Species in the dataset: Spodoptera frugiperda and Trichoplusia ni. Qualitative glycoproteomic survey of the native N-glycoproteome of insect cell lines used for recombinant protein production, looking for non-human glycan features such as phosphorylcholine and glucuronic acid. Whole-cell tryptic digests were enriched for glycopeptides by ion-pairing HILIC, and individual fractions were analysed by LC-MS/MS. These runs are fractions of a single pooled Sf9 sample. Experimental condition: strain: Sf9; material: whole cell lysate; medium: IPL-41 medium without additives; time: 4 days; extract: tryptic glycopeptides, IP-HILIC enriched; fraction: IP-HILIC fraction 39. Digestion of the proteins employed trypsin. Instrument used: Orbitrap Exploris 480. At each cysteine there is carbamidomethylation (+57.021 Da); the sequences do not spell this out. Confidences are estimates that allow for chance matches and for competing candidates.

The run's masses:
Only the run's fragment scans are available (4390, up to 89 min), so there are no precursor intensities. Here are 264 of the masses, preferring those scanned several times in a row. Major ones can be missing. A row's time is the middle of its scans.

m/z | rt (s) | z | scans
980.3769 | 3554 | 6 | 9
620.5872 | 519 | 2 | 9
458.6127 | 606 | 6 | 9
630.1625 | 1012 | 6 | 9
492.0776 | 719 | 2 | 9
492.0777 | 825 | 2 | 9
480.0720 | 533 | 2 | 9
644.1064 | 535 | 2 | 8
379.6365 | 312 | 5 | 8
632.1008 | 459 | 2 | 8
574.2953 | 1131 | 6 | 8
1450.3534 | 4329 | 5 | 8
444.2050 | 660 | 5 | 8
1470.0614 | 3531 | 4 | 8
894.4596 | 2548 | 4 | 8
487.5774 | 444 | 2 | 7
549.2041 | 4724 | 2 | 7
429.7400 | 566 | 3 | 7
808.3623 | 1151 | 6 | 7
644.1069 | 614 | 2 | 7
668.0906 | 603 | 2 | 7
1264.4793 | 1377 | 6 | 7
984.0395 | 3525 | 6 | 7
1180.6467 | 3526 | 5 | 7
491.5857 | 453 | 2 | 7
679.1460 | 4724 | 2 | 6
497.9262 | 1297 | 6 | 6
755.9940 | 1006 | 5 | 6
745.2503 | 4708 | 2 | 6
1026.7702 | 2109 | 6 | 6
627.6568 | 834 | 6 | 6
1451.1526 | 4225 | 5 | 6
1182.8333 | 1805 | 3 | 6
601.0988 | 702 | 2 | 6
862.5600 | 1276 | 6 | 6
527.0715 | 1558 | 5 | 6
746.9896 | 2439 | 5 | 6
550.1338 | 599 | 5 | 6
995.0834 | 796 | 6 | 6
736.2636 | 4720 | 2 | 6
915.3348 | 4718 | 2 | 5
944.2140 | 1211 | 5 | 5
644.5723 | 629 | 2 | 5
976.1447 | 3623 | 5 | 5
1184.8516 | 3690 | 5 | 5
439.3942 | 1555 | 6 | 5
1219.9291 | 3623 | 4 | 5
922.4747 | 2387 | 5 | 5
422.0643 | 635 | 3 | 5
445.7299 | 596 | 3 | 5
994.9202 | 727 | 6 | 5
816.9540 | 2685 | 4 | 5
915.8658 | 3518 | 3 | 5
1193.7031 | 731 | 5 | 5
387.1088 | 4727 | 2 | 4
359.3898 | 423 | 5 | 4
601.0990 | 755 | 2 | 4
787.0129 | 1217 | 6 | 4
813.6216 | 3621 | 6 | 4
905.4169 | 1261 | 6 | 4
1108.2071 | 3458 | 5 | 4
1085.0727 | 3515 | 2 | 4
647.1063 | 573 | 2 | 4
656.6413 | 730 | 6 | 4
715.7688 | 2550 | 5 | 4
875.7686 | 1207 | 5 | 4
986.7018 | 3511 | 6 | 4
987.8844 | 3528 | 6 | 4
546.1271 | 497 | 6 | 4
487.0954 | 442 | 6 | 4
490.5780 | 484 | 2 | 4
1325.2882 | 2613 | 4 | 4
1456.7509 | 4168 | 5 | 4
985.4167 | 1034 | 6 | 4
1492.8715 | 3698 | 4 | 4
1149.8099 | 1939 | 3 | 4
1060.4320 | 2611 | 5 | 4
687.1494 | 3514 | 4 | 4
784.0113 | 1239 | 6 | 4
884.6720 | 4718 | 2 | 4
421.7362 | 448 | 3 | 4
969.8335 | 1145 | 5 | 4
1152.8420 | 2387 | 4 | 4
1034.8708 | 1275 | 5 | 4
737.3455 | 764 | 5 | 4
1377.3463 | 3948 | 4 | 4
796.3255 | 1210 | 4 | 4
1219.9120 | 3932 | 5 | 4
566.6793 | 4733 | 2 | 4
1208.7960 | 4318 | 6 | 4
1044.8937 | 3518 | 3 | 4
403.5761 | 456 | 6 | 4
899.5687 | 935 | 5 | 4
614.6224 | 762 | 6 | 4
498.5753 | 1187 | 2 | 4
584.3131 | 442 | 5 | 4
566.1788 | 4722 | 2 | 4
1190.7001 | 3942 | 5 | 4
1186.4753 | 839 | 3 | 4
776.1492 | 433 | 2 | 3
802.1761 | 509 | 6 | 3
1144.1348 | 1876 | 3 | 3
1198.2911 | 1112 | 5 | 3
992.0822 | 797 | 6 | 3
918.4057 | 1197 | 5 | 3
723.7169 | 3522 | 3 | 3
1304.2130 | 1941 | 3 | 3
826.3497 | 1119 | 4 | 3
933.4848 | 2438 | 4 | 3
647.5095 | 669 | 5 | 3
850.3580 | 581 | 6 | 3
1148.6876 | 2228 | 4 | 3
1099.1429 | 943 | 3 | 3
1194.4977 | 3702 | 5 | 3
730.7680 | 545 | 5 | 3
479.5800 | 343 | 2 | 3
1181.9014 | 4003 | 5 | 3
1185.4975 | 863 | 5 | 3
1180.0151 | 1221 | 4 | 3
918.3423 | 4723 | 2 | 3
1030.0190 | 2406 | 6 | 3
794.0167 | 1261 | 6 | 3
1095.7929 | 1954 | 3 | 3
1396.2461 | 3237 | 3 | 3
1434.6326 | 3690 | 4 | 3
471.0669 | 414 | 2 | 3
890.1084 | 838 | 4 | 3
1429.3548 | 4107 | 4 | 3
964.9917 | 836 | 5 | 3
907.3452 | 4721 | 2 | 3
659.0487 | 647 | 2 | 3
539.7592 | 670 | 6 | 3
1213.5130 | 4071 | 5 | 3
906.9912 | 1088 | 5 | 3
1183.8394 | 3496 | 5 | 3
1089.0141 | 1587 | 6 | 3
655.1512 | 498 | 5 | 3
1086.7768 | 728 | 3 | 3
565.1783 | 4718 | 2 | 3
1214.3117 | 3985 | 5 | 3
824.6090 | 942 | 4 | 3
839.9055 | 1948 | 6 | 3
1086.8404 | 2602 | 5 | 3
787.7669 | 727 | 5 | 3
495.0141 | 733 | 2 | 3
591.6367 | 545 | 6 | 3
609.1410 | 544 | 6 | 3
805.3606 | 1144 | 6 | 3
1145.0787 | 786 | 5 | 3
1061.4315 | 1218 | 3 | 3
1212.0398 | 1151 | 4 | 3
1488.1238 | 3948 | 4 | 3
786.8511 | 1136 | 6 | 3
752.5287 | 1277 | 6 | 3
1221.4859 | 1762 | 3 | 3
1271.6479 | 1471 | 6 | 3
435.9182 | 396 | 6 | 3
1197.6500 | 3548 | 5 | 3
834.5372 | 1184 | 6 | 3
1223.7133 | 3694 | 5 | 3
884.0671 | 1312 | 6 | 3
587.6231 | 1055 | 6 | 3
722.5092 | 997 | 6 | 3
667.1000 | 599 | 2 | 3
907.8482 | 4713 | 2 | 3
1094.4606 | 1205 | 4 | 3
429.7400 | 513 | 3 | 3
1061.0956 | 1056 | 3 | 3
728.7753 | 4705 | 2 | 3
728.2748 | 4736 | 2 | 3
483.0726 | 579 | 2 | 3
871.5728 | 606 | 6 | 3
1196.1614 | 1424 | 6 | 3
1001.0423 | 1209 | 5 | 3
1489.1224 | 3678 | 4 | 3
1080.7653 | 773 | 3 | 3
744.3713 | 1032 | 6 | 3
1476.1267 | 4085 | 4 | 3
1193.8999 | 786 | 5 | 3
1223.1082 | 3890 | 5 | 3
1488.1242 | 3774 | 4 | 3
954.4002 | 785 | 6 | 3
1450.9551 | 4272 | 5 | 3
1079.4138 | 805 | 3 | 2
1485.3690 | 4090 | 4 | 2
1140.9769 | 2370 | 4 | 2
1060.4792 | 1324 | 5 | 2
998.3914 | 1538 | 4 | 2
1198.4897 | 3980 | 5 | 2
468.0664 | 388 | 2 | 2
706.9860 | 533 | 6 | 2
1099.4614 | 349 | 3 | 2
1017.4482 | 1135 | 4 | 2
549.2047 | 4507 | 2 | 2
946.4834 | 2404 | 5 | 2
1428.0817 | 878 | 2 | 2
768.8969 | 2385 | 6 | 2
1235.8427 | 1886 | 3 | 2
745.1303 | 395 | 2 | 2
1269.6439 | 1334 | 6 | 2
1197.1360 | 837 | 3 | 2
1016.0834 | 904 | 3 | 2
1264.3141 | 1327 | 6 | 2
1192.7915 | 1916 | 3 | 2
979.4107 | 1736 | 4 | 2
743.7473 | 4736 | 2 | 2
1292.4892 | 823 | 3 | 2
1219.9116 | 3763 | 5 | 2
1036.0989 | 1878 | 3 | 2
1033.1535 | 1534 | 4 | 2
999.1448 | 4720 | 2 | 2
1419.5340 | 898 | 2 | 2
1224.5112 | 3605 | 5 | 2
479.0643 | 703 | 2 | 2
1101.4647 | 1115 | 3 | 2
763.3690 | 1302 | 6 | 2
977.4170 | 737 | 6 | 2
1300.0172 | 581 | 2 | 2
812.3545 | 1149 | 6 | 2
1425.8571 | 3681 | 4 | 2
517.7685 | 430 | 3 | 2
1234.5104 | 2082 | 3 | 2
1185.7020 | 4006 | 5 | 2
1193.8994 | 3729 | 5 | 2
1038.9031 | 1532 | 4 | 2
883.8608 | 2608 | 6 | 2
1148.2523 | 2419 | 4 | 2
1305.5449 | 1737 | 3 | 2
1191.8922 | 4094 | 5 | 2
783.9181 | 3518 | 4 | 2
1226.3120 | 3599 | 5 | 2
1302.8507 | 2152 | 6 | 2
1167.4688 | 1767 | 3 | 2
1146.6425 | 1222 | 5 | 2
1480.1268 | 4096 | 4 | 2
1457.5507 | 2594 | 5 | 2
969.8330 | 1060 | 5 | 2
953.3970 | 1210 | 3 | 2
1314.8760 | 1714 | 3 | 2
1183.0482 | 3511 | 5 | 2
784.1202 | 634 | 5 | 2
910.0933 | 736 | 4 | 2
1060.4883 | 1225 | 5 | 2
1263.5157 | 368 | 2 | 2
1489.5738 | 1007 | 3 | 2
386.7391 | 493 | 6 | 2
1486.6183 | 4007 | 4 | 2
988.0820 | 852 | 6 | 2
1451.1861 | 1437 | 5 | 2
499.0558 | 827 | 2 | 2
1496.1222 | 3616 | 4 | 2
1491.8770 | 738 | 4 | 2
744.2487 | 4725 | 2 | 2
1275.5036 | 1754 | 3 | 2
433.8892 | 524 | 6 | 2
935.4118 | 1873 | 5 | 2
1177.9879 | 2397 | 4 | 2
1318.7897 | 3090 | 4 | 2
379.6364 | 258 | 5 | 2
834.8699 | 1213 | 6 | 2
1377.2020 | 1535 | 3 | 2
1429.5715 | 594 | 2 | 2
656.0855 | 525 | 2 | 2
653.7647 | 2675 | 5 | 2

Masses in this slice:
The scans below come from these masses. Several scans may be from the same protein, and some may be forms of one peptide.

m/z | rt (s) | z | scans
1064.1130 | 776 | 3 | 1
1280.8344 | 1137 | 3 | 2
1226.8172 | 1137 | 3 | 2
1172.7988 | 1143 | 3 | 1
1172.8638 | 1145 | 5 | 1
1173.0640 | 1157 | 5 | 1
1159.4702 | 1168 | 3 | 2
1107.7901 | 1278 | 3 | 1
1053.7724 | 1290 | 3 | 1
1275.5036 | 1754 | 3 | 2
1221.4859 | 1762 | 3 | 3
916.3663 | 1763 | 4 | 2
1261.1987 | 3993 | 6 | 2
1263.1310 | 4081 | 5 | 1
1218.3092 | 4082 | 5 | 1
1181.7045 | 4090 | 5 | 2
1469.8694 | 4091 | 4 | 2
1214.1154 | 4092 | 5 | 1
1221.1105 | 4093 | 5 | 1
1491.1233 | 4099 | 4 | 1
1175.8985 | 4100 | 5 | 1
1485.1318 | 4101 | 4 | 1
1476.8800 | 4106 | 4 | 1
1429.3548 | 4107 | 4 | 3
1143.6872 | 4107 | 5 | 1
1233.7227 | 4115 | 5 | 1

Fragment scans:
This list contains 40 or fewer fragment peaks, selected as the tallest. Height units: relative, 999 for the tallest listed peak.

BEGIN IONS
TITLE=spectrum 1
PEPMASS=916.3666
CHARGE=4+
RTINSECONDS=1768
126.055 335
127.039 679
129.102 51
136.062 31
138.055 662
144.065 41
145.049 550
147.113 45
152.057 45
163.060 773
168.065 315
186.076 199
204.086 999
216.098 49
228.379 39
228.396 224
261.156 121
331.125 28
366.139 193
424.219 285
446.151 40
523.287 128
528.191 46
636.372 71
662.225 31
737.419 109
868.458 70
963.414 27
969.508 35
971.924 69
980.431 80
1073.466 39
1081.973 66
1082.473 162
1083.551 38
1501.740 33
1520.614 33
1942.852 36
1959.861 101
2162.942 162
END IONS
Peaks accounted for:
147.11	y1 +K
261.16	y2 +N
424.22	y3 +Y
523.29	y4 +V
636.37	y5 +L
737.42	y6 +T
868.46	y7 +M
969.51	y8 +T
1083.55	y9 +N
216.10	b2 +TN
331.13	b3 +D
446.15	b4 +D
662.23	b6 +SE
129.10	y1-H2O
138.06	oxonium HexNAc fragment
144.07	oxonium HexNAc fragment
168.07	oxonium HexNAc-2H2O
186.08	oxonium HexNAc-H2O
204.09	oxonium HexNAc
366.14	oxonium HexHexNAc
528.19	oxonium Hex2HexNAc
980.43	Y0++
1081.97	Y1++
1959.86	Y0
2162.94	Y1
1082.47	Y1++ M+1
Putative peptide: TNDDSETN(+1702.58)NTMTLVYNK (90%)
Source protein: Lysosome-associated membrane glycoprotein 5 (LOC118273223, A0A9R0DA81)

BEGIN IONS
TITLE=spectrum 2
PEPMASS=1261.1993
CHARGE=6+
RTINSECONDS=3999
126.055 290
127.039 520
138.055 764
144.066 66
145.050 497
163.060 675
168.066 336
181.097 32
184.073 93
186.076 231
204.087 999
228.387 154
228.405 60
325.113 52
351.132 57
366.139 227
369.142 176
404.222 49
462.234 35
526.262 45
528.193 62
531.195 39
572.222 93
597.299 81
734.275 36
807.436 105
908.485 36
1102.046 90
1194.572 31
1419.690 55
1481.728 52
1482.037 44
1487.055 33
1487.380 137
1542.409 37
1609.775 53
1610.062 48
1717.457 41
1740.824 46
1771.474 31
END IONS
Peaks accounted for: nothing assigned
Putative peptide: no reliable match

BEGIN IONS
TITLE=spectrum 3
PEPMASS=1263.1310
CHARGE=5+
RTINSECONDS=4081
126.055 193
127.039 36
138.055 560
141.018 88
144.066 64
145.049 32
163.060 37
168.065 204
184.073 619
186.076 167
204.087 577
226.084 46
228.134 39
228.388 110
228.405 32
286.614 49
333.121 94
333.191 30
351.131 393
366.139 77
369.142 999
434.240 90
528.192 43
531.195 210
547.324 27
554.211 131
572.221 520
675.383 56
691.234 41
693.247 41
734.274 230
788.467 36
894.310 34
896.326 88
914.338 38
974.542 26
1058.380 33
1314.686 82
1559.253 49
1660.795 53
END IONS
Peaks accounted for: nothing assigned
Putative peptide: unknown

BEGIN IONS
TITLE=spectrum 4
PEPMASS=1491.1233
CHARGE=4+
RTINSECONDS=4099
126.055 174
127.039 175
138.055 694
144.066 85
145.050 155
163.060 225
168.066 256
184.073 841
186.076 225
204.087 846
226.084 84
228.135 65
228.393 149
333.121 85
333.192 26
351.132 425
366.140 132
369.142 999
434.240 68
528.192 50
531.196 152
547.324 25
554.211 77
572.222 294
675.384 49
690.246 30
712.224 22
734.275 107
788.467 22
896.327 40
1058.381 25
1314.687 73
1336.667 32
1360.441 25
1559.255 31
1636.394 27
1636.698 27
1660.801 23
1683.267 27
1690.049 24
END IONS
Peaks accounted for: nothing assigned
Putative peptide: no peptide assigned

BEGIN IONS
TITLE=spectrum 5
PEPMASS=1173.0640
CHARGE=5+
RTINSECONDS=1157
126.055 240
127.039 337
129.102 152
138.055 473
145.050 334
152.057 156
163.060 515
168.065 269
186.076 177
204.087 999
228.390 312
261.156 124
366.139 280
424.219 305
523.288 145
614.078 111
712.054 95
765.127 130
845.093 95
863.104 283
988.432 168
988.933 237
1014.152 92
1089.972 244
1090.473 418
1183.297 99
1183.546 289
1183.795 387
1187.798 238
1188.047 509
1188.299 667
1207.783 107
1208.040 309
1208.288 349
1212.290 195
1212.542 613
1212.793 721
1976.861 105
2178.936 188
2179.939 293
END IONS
Peaks accounted for: nothing assigned
Putative peptide: no peptide assigned

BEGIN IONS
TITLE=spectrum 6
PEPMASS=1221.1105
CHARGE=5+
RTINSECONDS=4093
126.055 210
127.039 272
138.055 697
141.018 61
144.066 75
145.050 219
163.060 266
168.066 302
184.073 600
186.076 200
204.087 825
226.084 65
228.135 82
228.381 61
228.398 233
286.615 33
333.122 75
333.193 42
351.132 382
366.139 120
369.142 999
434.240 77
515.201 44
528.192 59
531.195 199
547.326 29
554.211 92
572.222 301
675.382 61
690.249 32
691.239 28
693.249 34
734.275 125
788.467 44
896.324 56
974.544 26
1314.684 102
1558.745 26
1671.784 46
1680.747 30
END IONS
Peaks accounted for: nothing assigned
Putative peptide: unassigned

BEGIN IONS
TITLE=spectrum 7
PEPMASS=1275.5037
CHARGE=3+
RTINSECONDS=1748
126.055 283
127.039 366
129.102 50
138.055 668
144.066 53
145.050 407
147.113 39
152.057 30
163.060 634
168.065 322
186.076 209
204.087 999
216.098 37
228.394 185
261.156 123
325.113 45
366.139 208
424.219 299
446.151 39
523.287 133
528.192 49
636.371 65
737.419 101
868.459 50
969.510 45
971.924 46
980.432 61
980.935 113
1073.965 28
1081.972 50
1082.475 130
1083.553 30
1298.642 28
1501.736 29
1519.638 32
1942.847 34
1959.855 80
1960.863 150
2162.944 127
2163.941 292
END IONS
Peaks accounted for:
147.11	y1 +K
261.16	y2 +N
424.22	y3 +Y
523.29	y4 +V
636.37	y5 +L
737.42	y6 +T
868.46	y7 +M
969.51	y8 +T
1083.55	y9 +N
1298.64	y11 +TN
216.10	b2 +TN
446.15	b4 +DD
129.10	y1-H2O
138.06	oxonium HexNAc fragment
144.07	oxonium HexNAc fragment
168.07	oxonium HexNAc-2H2O
186.08	oxonium HexNAc-H2O
204.09	oxonium HexNAc
366.14	oxonium HexHexNAc
528.19	oxonium Hex2HexNAc
980.43	Y0++
1081.97	Y1++
1959.86	Y0
2162.94	Y1
980.94	Y0++ M+1
1960.86	Y0 M+1
2163.94	Y1 M+1
Putative peptide: TNDDSETN(+1864.63)NTMTLVYNK (90%)
Source protein: Lysosome-associated membrane glycoprotein 5 (LOC118273223, A0A9R0DA81)

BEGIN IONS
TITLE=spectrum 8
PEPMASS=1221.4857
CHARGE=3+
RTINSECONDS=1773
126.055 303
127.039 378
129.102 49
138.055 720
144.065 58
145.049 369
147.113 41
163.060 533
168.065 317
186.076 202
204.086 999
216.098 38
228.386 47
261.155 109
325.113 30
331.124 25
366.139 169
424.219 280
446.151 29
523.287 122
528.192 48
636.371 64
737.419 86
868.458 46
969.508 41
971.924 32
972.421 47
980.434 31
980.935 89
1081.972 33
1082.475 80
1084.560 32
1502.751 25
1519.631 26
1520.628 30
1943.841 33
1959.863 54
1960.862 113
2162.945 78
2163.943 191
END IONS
Peaks accounted for:
147.11	y1 +K
261.16	y2 +N
424.22	y3 +Y
523.29	y4 +V
636.37	y5 +L
737.42	y6 +T
868.46	y7 +M
969.51	y8 +T
216.10	b2 +TN
331.12	b3 +D
446.15	b4 +D
129.10	y1-H2O
1519.63	b14-NH3
138.06	oxonium HexNAc fragment
144.07	oxonium HexNAc fragment
168.07	oxonium HexNAc-2H2O
186.08	oxonium HexNAc-H2O
204.09	oxonium HexNAc
366.14	oxonium HexHexNAc
528.19	oxonium Hex2HexNAc
980.43	Y0++
1081.97	Y1++
1959.86	Y0
2162.95	Y1
1082.48	Y1++ M+1
1520.63	b14-NH3 M+1
1960.86	Y0 M+1
2163.94	Y1 M+1
Putative peptide: TNDDSETN(+1702.58)NTMTLVYNK (90%)
Source protein: Lysosome-associated membrane glycoprotein 5 (LOC118273223, A0A9R0DA81)

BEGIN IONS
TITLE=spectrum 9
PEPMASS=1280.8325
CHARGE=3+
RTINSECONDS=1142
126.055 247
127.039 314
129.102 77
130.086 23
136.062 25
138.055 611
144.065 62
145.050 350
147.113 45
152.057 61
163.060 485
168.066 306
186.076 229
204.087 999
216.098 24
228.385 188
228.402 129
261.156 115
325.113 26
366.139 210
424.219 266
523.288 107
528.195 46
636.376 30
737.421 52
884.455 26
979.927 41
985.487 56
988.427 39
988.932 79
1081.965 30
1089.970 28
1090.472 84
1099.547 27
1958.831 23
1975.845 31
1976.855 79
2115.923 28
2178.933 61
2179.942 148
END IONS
Peaks accounted for:
147.11	y1 +K
261.16	y2 +N
424.22	y3 +Y
523.29	y4 +V
636.38	y5 +L
737.42	y6 +T
884.46	y7 +M(+15.99)
1099.55	y9 +NT
216.10	b2 +TN
129.10	y1-H2O
130.09	y1-NH3
138.06	oxonium HexNAc fragment
144.07	oxonium HexNAc fragment
168.07	oxonium HexNAc-2H2O
186.08	oxonium HexNAc-H2O
204.09	oxonium HexNAc
366.14	oxonium HexHexNAc
528.20	oxonium Hex2HexNAc
988.43	Y0++
1089.97	Y1++
1975.85	Y0
2178.93	Y1
988.93	Y0++ M+1
2179.94	Y1 M+1
Putative peptide: TNDDSETN(+1864.63)NTM(+15.99)TLVYNK (90%)
Source protein: Lysosome-associated membrane glycoprotein 5 (LOC118273223, A0A9R0DA81)

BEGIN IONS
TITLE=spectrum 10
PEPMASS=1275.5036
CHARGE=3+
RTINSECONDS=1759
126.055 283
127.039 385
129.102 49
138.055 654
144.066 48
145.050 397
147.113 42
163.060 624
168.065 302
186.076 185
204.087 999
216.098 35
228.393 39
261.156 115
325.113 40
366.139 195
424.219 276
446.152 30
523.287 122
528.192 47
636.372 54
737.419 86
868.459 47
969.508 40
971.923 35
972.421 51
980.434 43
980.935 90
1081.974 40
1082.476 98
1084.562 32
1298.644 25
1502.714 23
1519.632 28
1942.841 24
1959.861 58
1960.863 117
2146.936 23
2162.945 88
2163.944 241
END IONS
Peaks accounted for:
147.11	y1 +K
261.16	y2 +N
424.22	y3 +Y
523.29	y4 +V
636.37	y5 +L
737.42	y6 +T
868.46	y7 +M
969.51	y8 +T
1298.64	y11 +TNN
216.10	b2 +TN
446.15	b4 +DD
129.10	y1-H2O
1519.63	b14-NH3
138.06	oxonium HexNAc fragment
144.07	oxonium HexNAc fragment
168.07	oxonium HexNAc-2H2O
186.08	oxonium HexNAc-H2O
204.09	oxonium HexNAc
366.14	oxonium HexHexNAc
528.19	oxonium Hex2HexNAc
980.43	Y0++
1081.97	Y1++
1959.86	Y0
2162.95	Y1
980.94	Y0++ M+1
1082.48	Y1++ M+1
1960.86	Y0 M+1
Putative peptide: TNDDSETN(+1864.63)NTMTLVYNK (90%)
Source protein: Lysosome-associated membrane glycoprotein 5 (LOC118273223, A0A9R0DA81)

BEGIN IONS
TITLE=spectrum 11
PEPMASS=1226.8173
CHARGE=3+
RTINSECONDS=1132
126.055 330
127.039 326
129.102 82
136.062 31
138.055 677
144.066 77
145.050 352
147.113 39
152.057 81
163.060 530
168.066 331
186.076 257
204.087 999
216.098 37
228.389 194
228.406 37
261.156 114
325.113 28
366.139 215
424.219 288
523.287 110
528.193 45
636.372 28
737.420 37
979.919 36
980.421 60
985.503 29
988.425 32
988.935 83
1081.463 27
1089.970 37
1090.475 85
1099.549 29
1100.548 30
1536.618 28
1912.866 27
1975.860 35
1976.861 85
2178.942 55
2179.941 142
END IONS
Peaks accounted for:
147.11	y1 +K
261.16	y2 +N
424.22	y3 +Y
523.29	y4 +V
636.37	y5 +L
737.42	y6 +T
985.50	y8 +TM(+15.99)
1099.55	y9 +N
216.10	b2 +TN
129.10	y1-H2O
138.06	oxonium HexNAc fragment
144.07	oxonium HexNAc fragment
168.07	oxonium HexNAc-2H2O
186.08	oxonium HexNAc-H2O
204.09	oxonium HexNAc
366.14	oxonium HexHexNAc
528.19	oxonium Hex2HexNAc
988.43	Y0++
1089.97	Y1++
1975.86	Y0
2178.94	Y1
1090.48	Y1++ M+1
1100.55	y9 M+1
2179.94	Y1 M+1
Putative peptide: TNDDSETN(+1702.58)NTM(+15.99)TLVYNK (90%)
Source protein: Lysosome-associated membrane glycoprotein 5 (LOC118273223, A0A9R0DA81)

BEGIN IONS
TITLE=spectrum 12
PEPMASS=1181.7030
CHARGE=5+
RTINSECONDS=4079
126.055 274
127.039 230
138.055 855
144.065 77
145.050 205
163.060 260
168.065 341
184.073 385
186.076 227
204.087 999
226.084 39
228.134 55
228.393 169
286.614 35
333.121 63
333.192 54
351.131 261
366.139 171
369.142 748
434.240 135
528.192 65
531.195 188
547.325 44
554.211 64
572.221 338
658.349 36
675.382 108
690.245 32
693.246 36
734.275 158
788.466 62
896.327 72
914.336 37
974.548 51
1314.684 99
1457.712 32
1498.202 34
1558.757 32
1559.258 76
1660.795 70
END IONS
Peaks accounted for: nothing assigned
Putative peptide: unknown

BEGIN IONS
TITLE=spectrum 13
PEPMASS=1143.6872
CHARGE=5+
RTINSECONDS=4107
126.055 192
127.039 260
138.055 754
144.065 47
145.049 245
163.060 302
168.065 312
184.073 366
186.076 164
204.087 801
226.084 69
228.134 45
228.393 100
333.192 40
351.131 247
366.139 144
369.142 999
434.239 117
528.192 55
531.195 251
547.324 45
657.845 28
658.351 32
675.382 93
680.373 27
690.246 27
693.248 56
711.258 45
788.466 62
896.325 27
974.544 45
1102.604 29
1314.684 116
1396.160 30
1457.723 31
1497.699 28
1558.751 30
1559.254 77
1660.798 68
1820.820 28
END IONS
Peaks accounted for: nothing assigned
Putative peptide: no peptide assigned

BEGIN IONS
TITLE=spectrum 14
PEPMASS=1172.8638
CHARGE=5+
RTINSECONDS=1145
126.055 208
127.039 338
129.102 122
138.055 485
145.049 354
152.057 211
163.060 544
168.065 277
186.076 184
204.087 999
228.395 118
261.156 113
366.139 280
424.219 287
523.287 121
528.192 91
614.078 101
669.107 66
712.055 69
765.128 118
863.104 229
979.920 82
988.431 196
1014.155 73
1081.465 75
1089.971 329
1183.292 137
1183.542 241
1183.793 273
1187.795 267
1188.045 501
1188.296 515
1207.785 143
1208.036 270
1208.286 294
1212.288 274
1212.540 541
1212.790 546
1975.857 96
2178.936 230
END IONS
Peaks accounted for: nothing assigned
Putative peptide: none found

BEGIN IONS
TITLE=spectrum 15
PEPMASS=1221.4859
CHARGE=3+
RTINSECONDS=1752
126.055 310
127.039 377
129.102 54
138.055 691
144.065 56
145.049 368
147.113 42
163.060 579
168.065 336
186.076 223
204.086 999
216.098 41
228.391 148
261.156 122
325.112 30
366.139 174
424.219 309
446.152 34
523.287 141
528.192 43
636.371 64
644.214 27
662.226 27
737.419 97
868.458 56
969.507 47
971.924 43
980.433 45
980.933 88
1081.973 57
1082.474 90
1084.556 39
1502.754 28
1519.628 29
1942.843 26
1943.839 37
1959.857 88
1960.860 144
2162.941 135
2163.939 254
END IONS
Peaks accounted for:
147.11	y1 +K
261.16	y2 +N
424.22	y3 +Y
523.29	y4 +V
636.37	y5 +L
737.42	y6 +T
868.46	y7 +M
969.51	y8 +T
216.10	b2 +TN
446.15	b4 +DD
662.23	b6 +SE
129.10	y1-H2O
644.21	b6-H2O
1519.63	b14-NH3
138.06	oxonium HexNAc fragment
144.07	oxonium HexNAc fragment
168.07	oxonium HexNAc-2H2O
186.08	oxonium HexNAc-H2O
204.09	oxonium HexNAc
366.14	oxonium HexHexNAc
528.19	oxonium Hex2HexNAc
980.43	Y0++
1081.97	Y1++
1959.86	Y0
2162.94	Y1
980.93	Y0++ M+1
1082.47	Y1++ M+1
1960.86	Y0 M+1
2163.94	Y1 M+1
Putative peptide: TNDDSETN(+1702.58)NTMTLVYNK (90%)
Source protein: Lysosome-associated membrane glycoprotein 5 (LOC118273223, A0A9R0DA81)

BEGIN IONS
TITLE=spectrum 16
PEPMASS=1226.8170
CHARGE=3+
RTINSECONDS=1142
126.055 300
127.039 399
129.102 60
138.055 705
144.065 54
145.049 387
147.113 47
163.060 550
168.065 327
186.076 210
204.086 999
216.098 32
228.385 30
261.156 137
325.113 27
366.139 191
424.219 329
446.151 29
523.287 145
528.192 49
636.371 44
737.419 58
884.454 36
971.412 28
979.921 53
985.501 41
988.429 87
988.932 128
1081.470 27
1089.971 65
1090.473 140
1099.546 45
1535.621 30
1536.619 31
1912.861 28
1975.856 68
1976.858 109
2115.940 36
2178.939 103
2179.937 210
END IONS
Peaks accounted for:
147.11	y1 +K
261.16	y2 +N
424.22	y3 +Y
523.29	y4 +V
636.37	y5 +L
737.42	y6 +T
884.45	y7 +M(+15.99)
985.50	y8 +T
1099.55	y9 +N
216.10	b2 +TN
446.15	b4 +DD
129.10	y1-H2O
1535.62	b14-NH3
138.06	oxonium HexNAc fragment
144.07	oxonium HexNAc fragment
168.07	oxonium HexNAc-2H2O
186.08	oxonium HexNAc-H2O
204.09	oxonium HexNAc
366.14	oxonium HexHexNAc
528.19	oxonium Hex2HexNAc
988.43	Y0++
1089.97	Y1++
1975.86	Y0
2178.94	Y1
988.93	Y0++ M+1
1090.47	Y1++ M+1
1536.62	b14-NH3 M+1
1976.86	Y0 M+1
2179.94	Y1 M+1
Putative peptide: TNDDSETN(+1702.58)NTM(+15.99)TLVYNK (90%)
Source protein: Lysosome-associated membrane glycoprotein 5 (LOC118273223, A0A9R0DA81)

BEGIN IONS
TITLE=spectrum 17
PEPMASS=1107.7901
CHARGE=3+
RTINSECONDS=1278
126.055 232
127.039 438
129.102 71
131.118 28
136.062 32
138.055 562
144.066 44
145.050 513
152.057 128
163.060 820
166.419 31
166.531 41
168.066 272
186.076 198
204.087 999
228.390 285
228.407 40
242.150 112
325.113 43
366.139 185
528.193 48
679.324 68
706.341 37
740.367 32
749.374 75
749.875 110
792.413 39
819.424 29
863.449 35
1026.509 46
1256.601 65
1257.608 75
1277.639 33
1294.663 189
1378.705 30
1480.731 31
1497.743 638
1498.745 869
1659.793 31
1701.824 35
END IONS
Peaks accounted for:
242.15	b2 +IQ
706.34	b6
819.42	b7 +I
129.10	y1-H2O
138.06	oxonium HexNAc fragment
144.07	oxonium HexNAc fragment
168.07	oxonium HexNAc-2H2O
186.08	oxonium HexNAc-H2O
204.09	oxonium HexNAc
366.14	oxonium HexHexNAc
528.19	oxonium Hex2HexNAc
749.37	Y1++
1294.66	Y0
1497.74	Y1
749.88	Y1++ M+1
1498.75	Y1 M+1
Putative peptide: IQTEYAIGN(+2026.69)ASK (90%)
Source protein: SFRICE_023162 (SFRICE_023162, A0A2H1VGF8)

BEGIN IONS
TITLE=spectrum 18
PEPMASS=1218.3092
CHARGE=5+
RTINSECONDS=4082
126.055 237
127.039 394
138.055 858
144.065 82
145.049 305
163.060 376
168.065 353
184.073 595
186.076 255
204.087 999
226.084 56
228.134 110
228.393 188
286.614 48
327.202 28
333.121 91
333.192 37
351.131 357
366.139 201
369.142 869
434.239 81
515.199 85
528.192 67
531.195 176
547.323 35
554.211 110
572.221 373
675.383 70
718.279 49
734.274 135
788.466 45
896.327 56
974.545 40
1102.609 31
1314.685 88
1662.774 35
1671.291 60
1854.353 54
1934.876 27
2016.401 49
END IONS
Peaks accounted for: nothing assigned
Putative peptide: no peptide assigned

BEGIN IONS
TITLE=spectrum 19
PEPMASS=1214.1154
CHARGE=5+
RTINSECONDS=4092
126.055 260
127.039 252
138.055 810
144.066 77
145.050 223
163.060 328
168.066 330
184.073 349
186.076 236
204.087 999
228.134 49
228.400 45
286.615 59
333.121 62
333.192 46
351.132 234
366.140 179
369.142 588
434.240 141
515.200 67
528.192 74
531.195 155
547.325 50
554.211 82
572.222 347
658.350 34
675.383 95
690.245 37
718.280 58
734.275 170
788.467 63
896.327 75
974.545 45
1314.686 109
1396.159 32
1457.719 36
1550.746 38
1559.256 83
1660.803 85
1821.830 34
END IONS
Peaks accounted for: nothing assigned
Putative peptide: no confident match

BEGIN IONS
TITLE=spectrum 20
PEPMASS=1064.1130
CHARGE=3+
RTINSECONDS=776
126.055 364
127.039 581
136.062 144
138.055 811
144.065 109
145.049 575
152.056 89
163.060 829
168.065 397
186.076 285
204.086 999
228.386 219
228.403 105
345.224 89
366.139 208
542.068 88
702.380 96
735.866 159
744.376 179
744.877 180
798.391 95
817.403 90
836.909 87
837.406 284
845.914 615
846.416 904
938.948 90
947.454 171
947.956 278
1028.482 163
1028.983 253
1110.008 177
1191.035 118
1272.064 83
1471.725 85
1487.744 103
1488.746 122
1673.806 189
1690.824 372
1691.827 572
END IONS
Peaks accounted for:
345.22	y3 +GLR
702.38	y6 +EVE
817.40	y7 +D
138.06	oxonium HexNAc fragment
144.07	oxonium HexNAc fragment
168.07	oxonium HexNAc-2H2O
186.08	oxonium HexNAc-H2O
204.09	oxonium HexNAc
366.14	oxonium HexHexNAc
744.38	Y0++
845.91	Y1++
947.45	Y2++
1028.48	Y3++
1487.74	Y0
1690.82	Y1
744.88	Y0++ M+1
846.42	Y1++ M+1
947.96	Y2++ M+1
1028.98	Y3++ M+1
1488.75	Y0 M+1
1691.83	Y1 M+1
Putative peptide: QAN(+1702.58)QTKDEVEGLR (90%)
Source protein: SFRICE_023162 (SFRICE_023162, A0A2H1VGF8)

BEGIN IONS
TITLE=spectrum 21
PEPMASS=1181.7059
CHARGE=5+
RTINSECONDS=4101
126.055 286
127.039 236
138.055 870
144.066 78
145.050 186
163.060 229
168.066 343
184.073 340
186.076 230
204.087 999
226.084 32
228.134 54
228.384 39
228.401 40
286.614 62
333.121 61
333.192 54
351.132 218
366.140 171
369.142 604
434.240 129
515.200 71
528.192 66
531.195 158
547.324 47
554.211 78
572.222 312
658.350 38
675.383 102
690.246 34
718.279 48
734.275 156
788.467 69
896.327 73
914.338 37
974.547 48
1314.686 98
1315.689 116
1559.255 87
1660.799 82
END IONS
Peaks accounted for: nothing assigned
Putative peptide: unknown

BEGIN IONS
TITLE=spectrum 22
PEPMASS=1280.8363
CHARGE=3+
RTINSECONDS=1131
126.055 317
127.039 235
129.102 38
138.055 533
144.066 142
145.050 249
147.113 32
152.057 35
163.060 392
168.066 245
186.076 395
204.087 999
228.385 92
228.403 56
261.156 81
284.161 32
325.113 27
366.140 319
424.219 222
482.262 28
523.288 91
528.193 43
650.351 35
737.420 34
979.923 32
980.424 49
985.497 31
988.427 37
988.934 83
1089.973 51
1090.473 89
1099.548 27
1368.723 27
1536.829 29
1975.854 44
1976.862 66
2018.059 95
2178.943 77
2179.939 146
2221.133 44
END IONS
Peaks accounted for:
147.11	y1 +K
261.16	y2 +N
424.22	y3 +Y
523.29	y4 +V
737.42	y6 +TL
985.50	y8 +TM(+15.99)
1099.55	y9 +N
129.10	y1-H2O
138.06	oxonium HexNAc fragment
144.07	oxonium HexNAc fragment
168.07	oxonium HexNAc-2H2O
186.08	oxonium HexNAc-H2O
204.09	oxonium HexNAc
366.14	oxonium HexHexNAc
528.19	oxonium Hex2HexNAc
988.43	Y0++
1089.97	Y1++
1975.85	Y0
2178.94	Y1
988.93	Y0++ M+1
1090.47	Y1++ M+1
1976.86	Y0 M+1
2179.94	Y1 M+1
Putative peptide: TNDDSETN(+1864.63)NTM(+15.99)TLVYNK (90%)
Source protein: Lysosome-associated membrane glycoprotein 5 (LOC118273223, A0A9R0DA81)

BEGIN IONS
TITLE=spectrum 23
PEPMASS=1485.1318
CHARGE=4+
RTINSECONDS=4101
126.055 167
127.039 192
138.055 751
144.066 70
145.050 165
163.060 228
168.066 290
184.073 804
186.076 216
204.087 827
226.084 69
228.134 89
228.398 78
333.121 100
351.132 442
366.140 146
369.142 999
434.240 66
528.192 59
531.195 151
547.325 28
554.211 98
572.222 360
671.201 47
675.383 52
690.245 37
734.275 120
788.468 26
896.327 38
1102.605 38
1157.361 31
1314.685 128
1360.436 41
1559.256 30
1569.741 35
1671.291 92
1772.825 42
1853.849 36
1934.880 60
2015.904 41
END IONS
Peaks accounted for: nothing assigned
Putative peptide: no reliable match

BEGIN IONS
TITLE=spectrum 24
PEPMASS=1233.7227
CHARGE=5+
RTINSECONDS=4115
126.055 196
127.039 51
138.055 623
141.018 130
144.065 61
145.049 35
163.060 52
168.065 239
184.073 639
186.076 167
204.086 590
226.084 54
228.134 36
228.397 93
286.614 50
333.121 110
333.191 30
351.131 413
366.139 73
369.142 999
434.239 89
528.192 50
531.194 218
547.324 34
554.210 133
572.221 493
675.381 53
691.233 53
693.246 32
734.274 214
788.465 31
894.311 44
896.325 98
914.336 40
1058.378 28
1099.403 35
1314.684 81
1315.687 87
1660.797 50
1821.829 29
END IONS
Peaks accounted for: nothing assigned
Putative peptide: not identified

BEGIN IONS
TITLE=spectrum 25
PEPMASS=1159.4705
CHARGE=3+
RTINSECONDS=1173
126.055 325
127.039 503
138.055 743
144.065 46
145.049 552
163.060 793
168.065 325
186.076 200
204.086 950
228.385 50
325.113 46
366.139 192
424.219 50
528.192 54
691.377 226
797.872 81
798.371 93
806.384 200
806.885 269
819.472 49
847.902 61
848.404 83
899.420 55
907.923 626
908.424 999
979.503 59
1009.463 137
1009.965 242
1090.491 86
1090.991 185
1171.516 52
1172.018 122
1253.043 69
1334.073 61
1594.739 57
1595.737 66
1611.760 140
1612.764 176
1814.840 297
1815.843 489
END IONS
Peaks accounted for:
424.22	y4
691.38	y7 +PGI
819.47	y8 +K
979.50	y9 +C
1171.52	b11-NH3
138.06	oxonium HexNAc fragment
144.07	oxonium HexNAc fragment
168.07	oxonium HexNAc-2H2O
186.08	oxonium HexNAc-H2O
204.09	oxonium HexNAc
366.14	oxonium HexHexNAc
528.19	oxonium Hex2HexNAc
806.38	Y0++
907.92	Y1++
1009.46	Y2++
1090.49	Y3++
1611.76	Y0
1814.84	Y1
806.89	Y0++ M+1
908.42	Y1++ M+1
1009.97	Y2++ M+1
1090.99	Y3++ M+1
1612.76	Y0 M+1
1815.84	Y1 M+1
Putative peptide: TN(+1864.63)GSCICKPGIGGYK (90%)
Source protein: SFRICE_023162 (SFRICE_023162, A0A2H1VGF8)

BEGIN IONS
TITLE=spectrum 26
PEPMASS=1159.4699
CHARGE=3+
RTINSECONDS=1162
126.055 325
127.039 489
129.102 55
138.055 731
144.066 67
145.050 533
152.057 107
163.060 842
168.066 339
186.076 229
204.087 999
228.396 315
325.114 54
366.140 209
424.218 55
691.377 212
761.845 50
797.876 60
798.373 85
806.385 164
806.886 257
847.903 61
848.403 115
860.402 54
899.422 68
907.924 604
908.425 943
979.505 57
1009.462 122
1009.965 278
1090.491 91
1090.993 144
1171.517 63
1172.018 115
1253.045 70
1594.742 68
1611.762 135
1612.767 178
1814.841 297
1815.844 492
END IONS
Peaks accounted for:
424.22	y4
691.38	y7 +PGI
979.51	y9 +CK
129.10	y1-H2O
1171.52	b11-NH3
138.06	oxonium HexNAc fragment
144.07	oxonium HexNAc fragment
168.07	oxonium HexNAc-2H2O
186.08	oxonium HexNAc-H2O
204.09	oxonium HexNAc
366.14	oxonium HexHexNAc
806.39	Y0++
907.92	Y1++
1009.46	Y2++
1090.49	Y3++
1611.76	Y0
1814.84	Y1
806.89	Y0++ M+1
908.43	Y1++ M+1
1009.97	Y2++ M+1
1090.99	Y3++ M+1
1612.77	Y0 M+1
1815.84	Y1 M+1
Putative peptide: TN(+1864.63)GSCICKPGIGGYK (90%)
Source protein: SFRICE_023162 (SFRICE_023162, A0A2H1VGF8)

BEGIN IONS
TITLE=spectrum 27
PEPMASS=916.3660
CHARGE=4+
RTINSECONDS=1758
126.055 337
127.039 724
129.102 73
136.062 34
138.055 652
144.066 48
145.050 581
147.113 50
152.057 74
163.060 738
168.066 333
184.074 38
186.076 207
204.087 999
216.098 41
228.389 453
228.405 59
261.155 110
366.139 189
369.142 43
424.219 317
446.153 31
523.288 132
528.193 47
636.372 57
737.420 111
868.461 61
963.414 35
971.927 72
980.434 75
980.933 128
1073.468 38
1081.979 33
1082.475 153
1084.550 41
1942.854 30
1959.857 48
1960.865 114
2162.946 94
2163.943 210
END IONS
Peaks accounted for:
147.11	y1 +K
261.16	y2 +N
424.22	y3 +Y
523.29	y4 +V
636.37	y5 +L
737.42	y6 +T
868.46	y7 +M
216.10	b2 +TN
446.15	b4 +DD
129.10	y1-H2O
138.06	oxonium HexNAc fragment
144.07	oxonium HexNAc fragment
168.07	oxonium HexNAc-2H2O
186.08	oxonium HexNAc-H2O
204.09	oxonium HexNAc
366.14	oxonium HexHexNAc
528.19	oxonium Hex2HexNAc
980.43	Y0++
1081.98	Y1++
1959.86	Y0
2162.95	Y1
980.93	Y0++ M+1
2163.94	Y1 M+1
Putative peptide: TNDDSETN(+1702.58)NTMTLVYNK (90%)
Source protein: Lysosome-associated membrane glycoprotein 5 (LOC118273223, A0A9R0DA81)

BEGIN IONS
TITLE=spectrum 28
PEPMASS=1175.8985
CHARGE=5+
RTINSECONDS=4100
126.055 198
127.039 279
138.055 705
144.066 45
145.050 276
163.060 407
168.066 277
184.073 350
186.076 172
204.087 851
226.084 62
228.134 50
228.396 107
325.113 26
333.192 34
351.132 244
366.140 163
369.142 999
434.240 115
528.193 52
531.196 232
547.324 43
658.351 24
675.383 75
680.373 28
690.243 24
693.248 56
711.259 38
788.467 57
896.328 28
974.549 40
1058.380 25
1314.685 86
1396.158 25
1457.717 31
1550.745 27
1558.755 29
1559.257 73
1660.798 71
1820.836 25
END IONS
Peaks accounted for: nothing assigned
Putative peptide: unknown

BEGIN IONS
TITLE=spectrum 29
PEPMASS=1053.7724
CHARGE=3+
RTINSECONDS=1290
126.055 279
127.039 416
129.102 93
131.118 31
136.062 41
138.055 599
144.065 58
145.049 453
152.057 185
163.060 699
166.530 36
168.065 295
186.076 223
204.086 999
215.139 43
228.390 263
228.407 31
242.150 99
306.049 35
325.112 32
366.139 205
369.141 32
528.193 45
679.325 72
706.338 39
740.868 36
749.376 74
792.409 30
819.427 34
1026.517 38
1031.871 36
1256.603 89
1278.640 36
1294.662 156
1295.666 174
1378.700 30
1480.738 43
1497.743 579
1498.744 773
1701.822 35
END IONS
Peaks accounted for:
242.15	b2 +IQ
706.34	b6
819.43	b7 +I
129.10	y1-H2O
138.06	oxonium HexNAc fragment
144.07	oxonium HexNAc fragment
168.07	oxonium HexNAc-2H2O
186.08	oxonium HexNAc-H2O
204.09	oxonium HexNAc
366.14	oxonium HexHexNAc
528.19	oxonium Hex2HexNAc
749.38	Y1++
1294.66	Y0
1497.74	Y1
1295.67	Y0 M+1
1498.74	Y1 M+1
Putative peptide: IQTEYAIGN(+1864.63)ASK (90%)
Source protein: SFRICE_023162 (SFRICE_023162, A0A2H1VGF8)

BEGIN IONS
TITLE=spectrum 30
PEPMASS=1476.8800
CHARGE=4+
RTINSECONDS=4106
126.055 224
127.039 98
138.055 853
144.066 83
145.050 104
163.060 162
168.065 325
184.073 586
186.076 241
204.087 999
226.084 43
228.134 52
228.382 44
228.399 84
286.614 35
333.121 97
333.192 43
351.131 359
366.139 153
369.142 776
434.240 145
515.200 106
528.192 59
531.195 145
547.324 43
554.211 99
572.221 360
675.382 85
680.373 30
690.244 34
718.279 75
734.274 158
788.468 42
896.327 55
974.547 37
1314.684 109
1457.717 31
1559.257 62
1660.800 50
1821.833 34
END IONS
Peaks accounted for: nothing assigned
Putative peptide: unassigned

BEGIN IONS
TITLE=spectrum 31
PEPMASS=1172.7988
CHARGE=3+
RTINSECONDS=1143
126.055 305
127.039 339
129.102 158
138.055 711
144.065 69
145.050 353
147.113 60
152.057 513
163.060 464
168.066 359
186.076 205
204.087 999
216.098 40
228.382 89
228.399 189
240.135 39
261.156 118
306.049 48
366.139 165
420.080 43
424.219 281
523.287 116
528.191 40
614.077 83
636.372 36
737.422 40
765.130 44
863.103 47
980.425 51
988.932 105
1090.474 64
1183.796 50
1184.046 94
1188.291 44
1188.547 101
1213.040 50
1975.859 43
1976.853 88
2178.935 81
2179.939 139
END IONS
Peaks accounted for:
147.11	y1 +K
261.16	y2 +N
424.22	y3 +Y
523.29	y4 +V
636.37	y5 +L
737.42	y6 +T
216.10	b2 +TN
129.10	y1-H2O
138.06	oxonium HexNAc fragment
144.07	oxonium HexNAc fragment
168.07	oxonium HexNAc-2H2O
186.08	oxonium HexNAc-H2O
204.09	oxonium HexNAc
366.14	oxonium HexHexNAc
528.19	oxonium Hex2HexNAc
1975.86	Y0
2178.94	Y1
1976.85	Y0 M+1
2179.94	Y1 M+1
Putative peptide: TNDDSETN(+1540.53)NTM(+15.99)TLVYNK (90%)
Source protein: Lysosome-associated membrane glycoprotein 5 (LOC118273223, A0A9R0DA81)

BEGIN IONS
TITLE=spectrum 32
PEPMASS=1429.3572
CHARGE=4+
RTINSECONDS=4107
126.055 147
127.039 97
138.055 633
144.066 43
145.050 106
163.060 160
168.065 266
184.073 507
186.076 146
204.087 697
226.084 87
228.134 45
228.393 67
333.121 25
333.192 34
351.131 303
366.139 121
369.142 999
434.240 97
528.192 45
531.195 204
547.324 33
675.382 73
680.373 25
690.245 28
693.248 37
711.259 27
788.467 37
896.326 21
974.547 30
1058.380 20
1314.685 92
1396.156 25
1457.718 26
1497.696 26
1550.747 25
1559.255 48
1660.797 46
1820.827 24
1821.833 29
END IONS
Peaks accounted for: nothing assigned
Putative peptide: unassigned

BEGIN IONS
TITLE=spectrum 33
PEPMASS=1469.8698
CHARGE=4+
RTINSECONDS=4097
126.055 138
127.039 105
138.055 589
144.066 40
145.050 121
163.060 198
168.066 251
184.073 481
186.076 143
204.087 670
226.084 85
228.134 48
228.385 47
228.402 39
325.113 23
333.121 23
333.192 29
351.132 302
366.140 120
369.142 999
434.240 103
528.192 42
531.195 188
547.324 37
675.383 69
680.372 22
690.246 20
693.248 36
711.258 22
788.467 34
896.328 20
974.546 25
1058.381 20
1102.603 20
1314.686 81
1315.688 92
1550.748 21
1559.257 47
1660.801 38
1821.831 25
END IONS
Peaks accounted for: nothing assigned
Putative peptide: no peptide assigned

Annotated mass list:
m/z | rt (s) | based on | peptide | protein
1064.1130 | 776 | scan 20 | QAN(+1702.58)QTKDEVEGLR | SFRICE_023162 (A0A2H1VGF8)
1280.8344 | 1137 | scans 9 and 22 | TNDDSETN(+1864.63)NTM(+15.99)TLVYNK | Lysosome-associated membrane glycoprotein 5 (A0A9R0DA81)
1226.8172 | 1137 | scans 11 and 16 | TNDDSETN(+1702.58)NTM(+15.99)TLVYNK | Lysosome-associated membrane glycoprotein 5 (A0A9R0DA81)
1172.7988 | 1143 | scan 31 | TNDDSETN(+1540.53)NTM(+15.99)TLVYNK | Lysosome-associated membrane glycoprotein 5 (A0A9R0DA81)
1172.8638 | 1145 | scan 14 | unknown | -
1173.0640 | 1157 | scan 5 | unknown | -
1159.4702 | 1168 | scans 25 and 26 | TN(+1864.63)GSCICKPGIGGYK | SFRICE_023162 (A0A2H1VGF8)
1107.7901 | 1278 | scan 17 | IQTEYAIGN(+2026.69)ASK | SFRICE_023162 (A0A2H1VGF8)
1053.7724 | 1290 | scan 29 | IQTEYAIGN(+1864.63)ASK | SFRICE_023162 (A0A2H1VGF8)
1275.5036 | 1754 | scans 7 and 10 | TNDDSETN(+1864.63)NTMTLVYNK | Lysosome-associated membrane glycoprotein 5 (A0A9R0DA81)
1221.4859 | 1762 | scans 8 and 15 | TNDDSETN(+1702.58)NTMTLVYNK | Lysosome-associated membrane glycoprotein 5 (A0A9R0DA81)
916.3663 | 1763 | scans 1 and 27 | TNDDSETN(+1702.58)NTMTLVYNK | Lysosome-associated membrane glycoprotein 5 (A0A9R0DA81)
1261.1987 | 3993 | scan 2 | unknown | -
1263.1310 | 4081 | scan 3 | unknown | -
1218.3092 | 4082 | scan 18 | unknown | -
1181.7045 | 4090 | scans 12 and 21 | unknown | -
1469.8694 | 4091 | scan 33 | unknown | -
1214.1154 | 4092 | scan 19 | unknown | -
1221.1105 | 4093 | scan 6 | unknown | -
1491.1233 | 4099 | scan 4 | unknown | -
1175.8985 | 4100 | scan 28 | unknown | -
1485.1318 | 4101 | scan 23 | unknown | -
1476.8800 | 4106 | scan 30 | unknown | -
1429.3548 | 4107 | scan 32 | unknown | -
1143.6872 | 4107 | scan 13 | unknown | -
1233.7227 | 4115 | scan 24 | unknown | -

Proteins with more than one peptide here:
- Scans 17, 20, 25, 26 and 29: 3 peptides of SFRICE_023162 (SFRICE_023162, A0A2H1VGF8). These scans cover residues 1186-1200, 1234-1245 and 1670-1682 of its 2055 residues.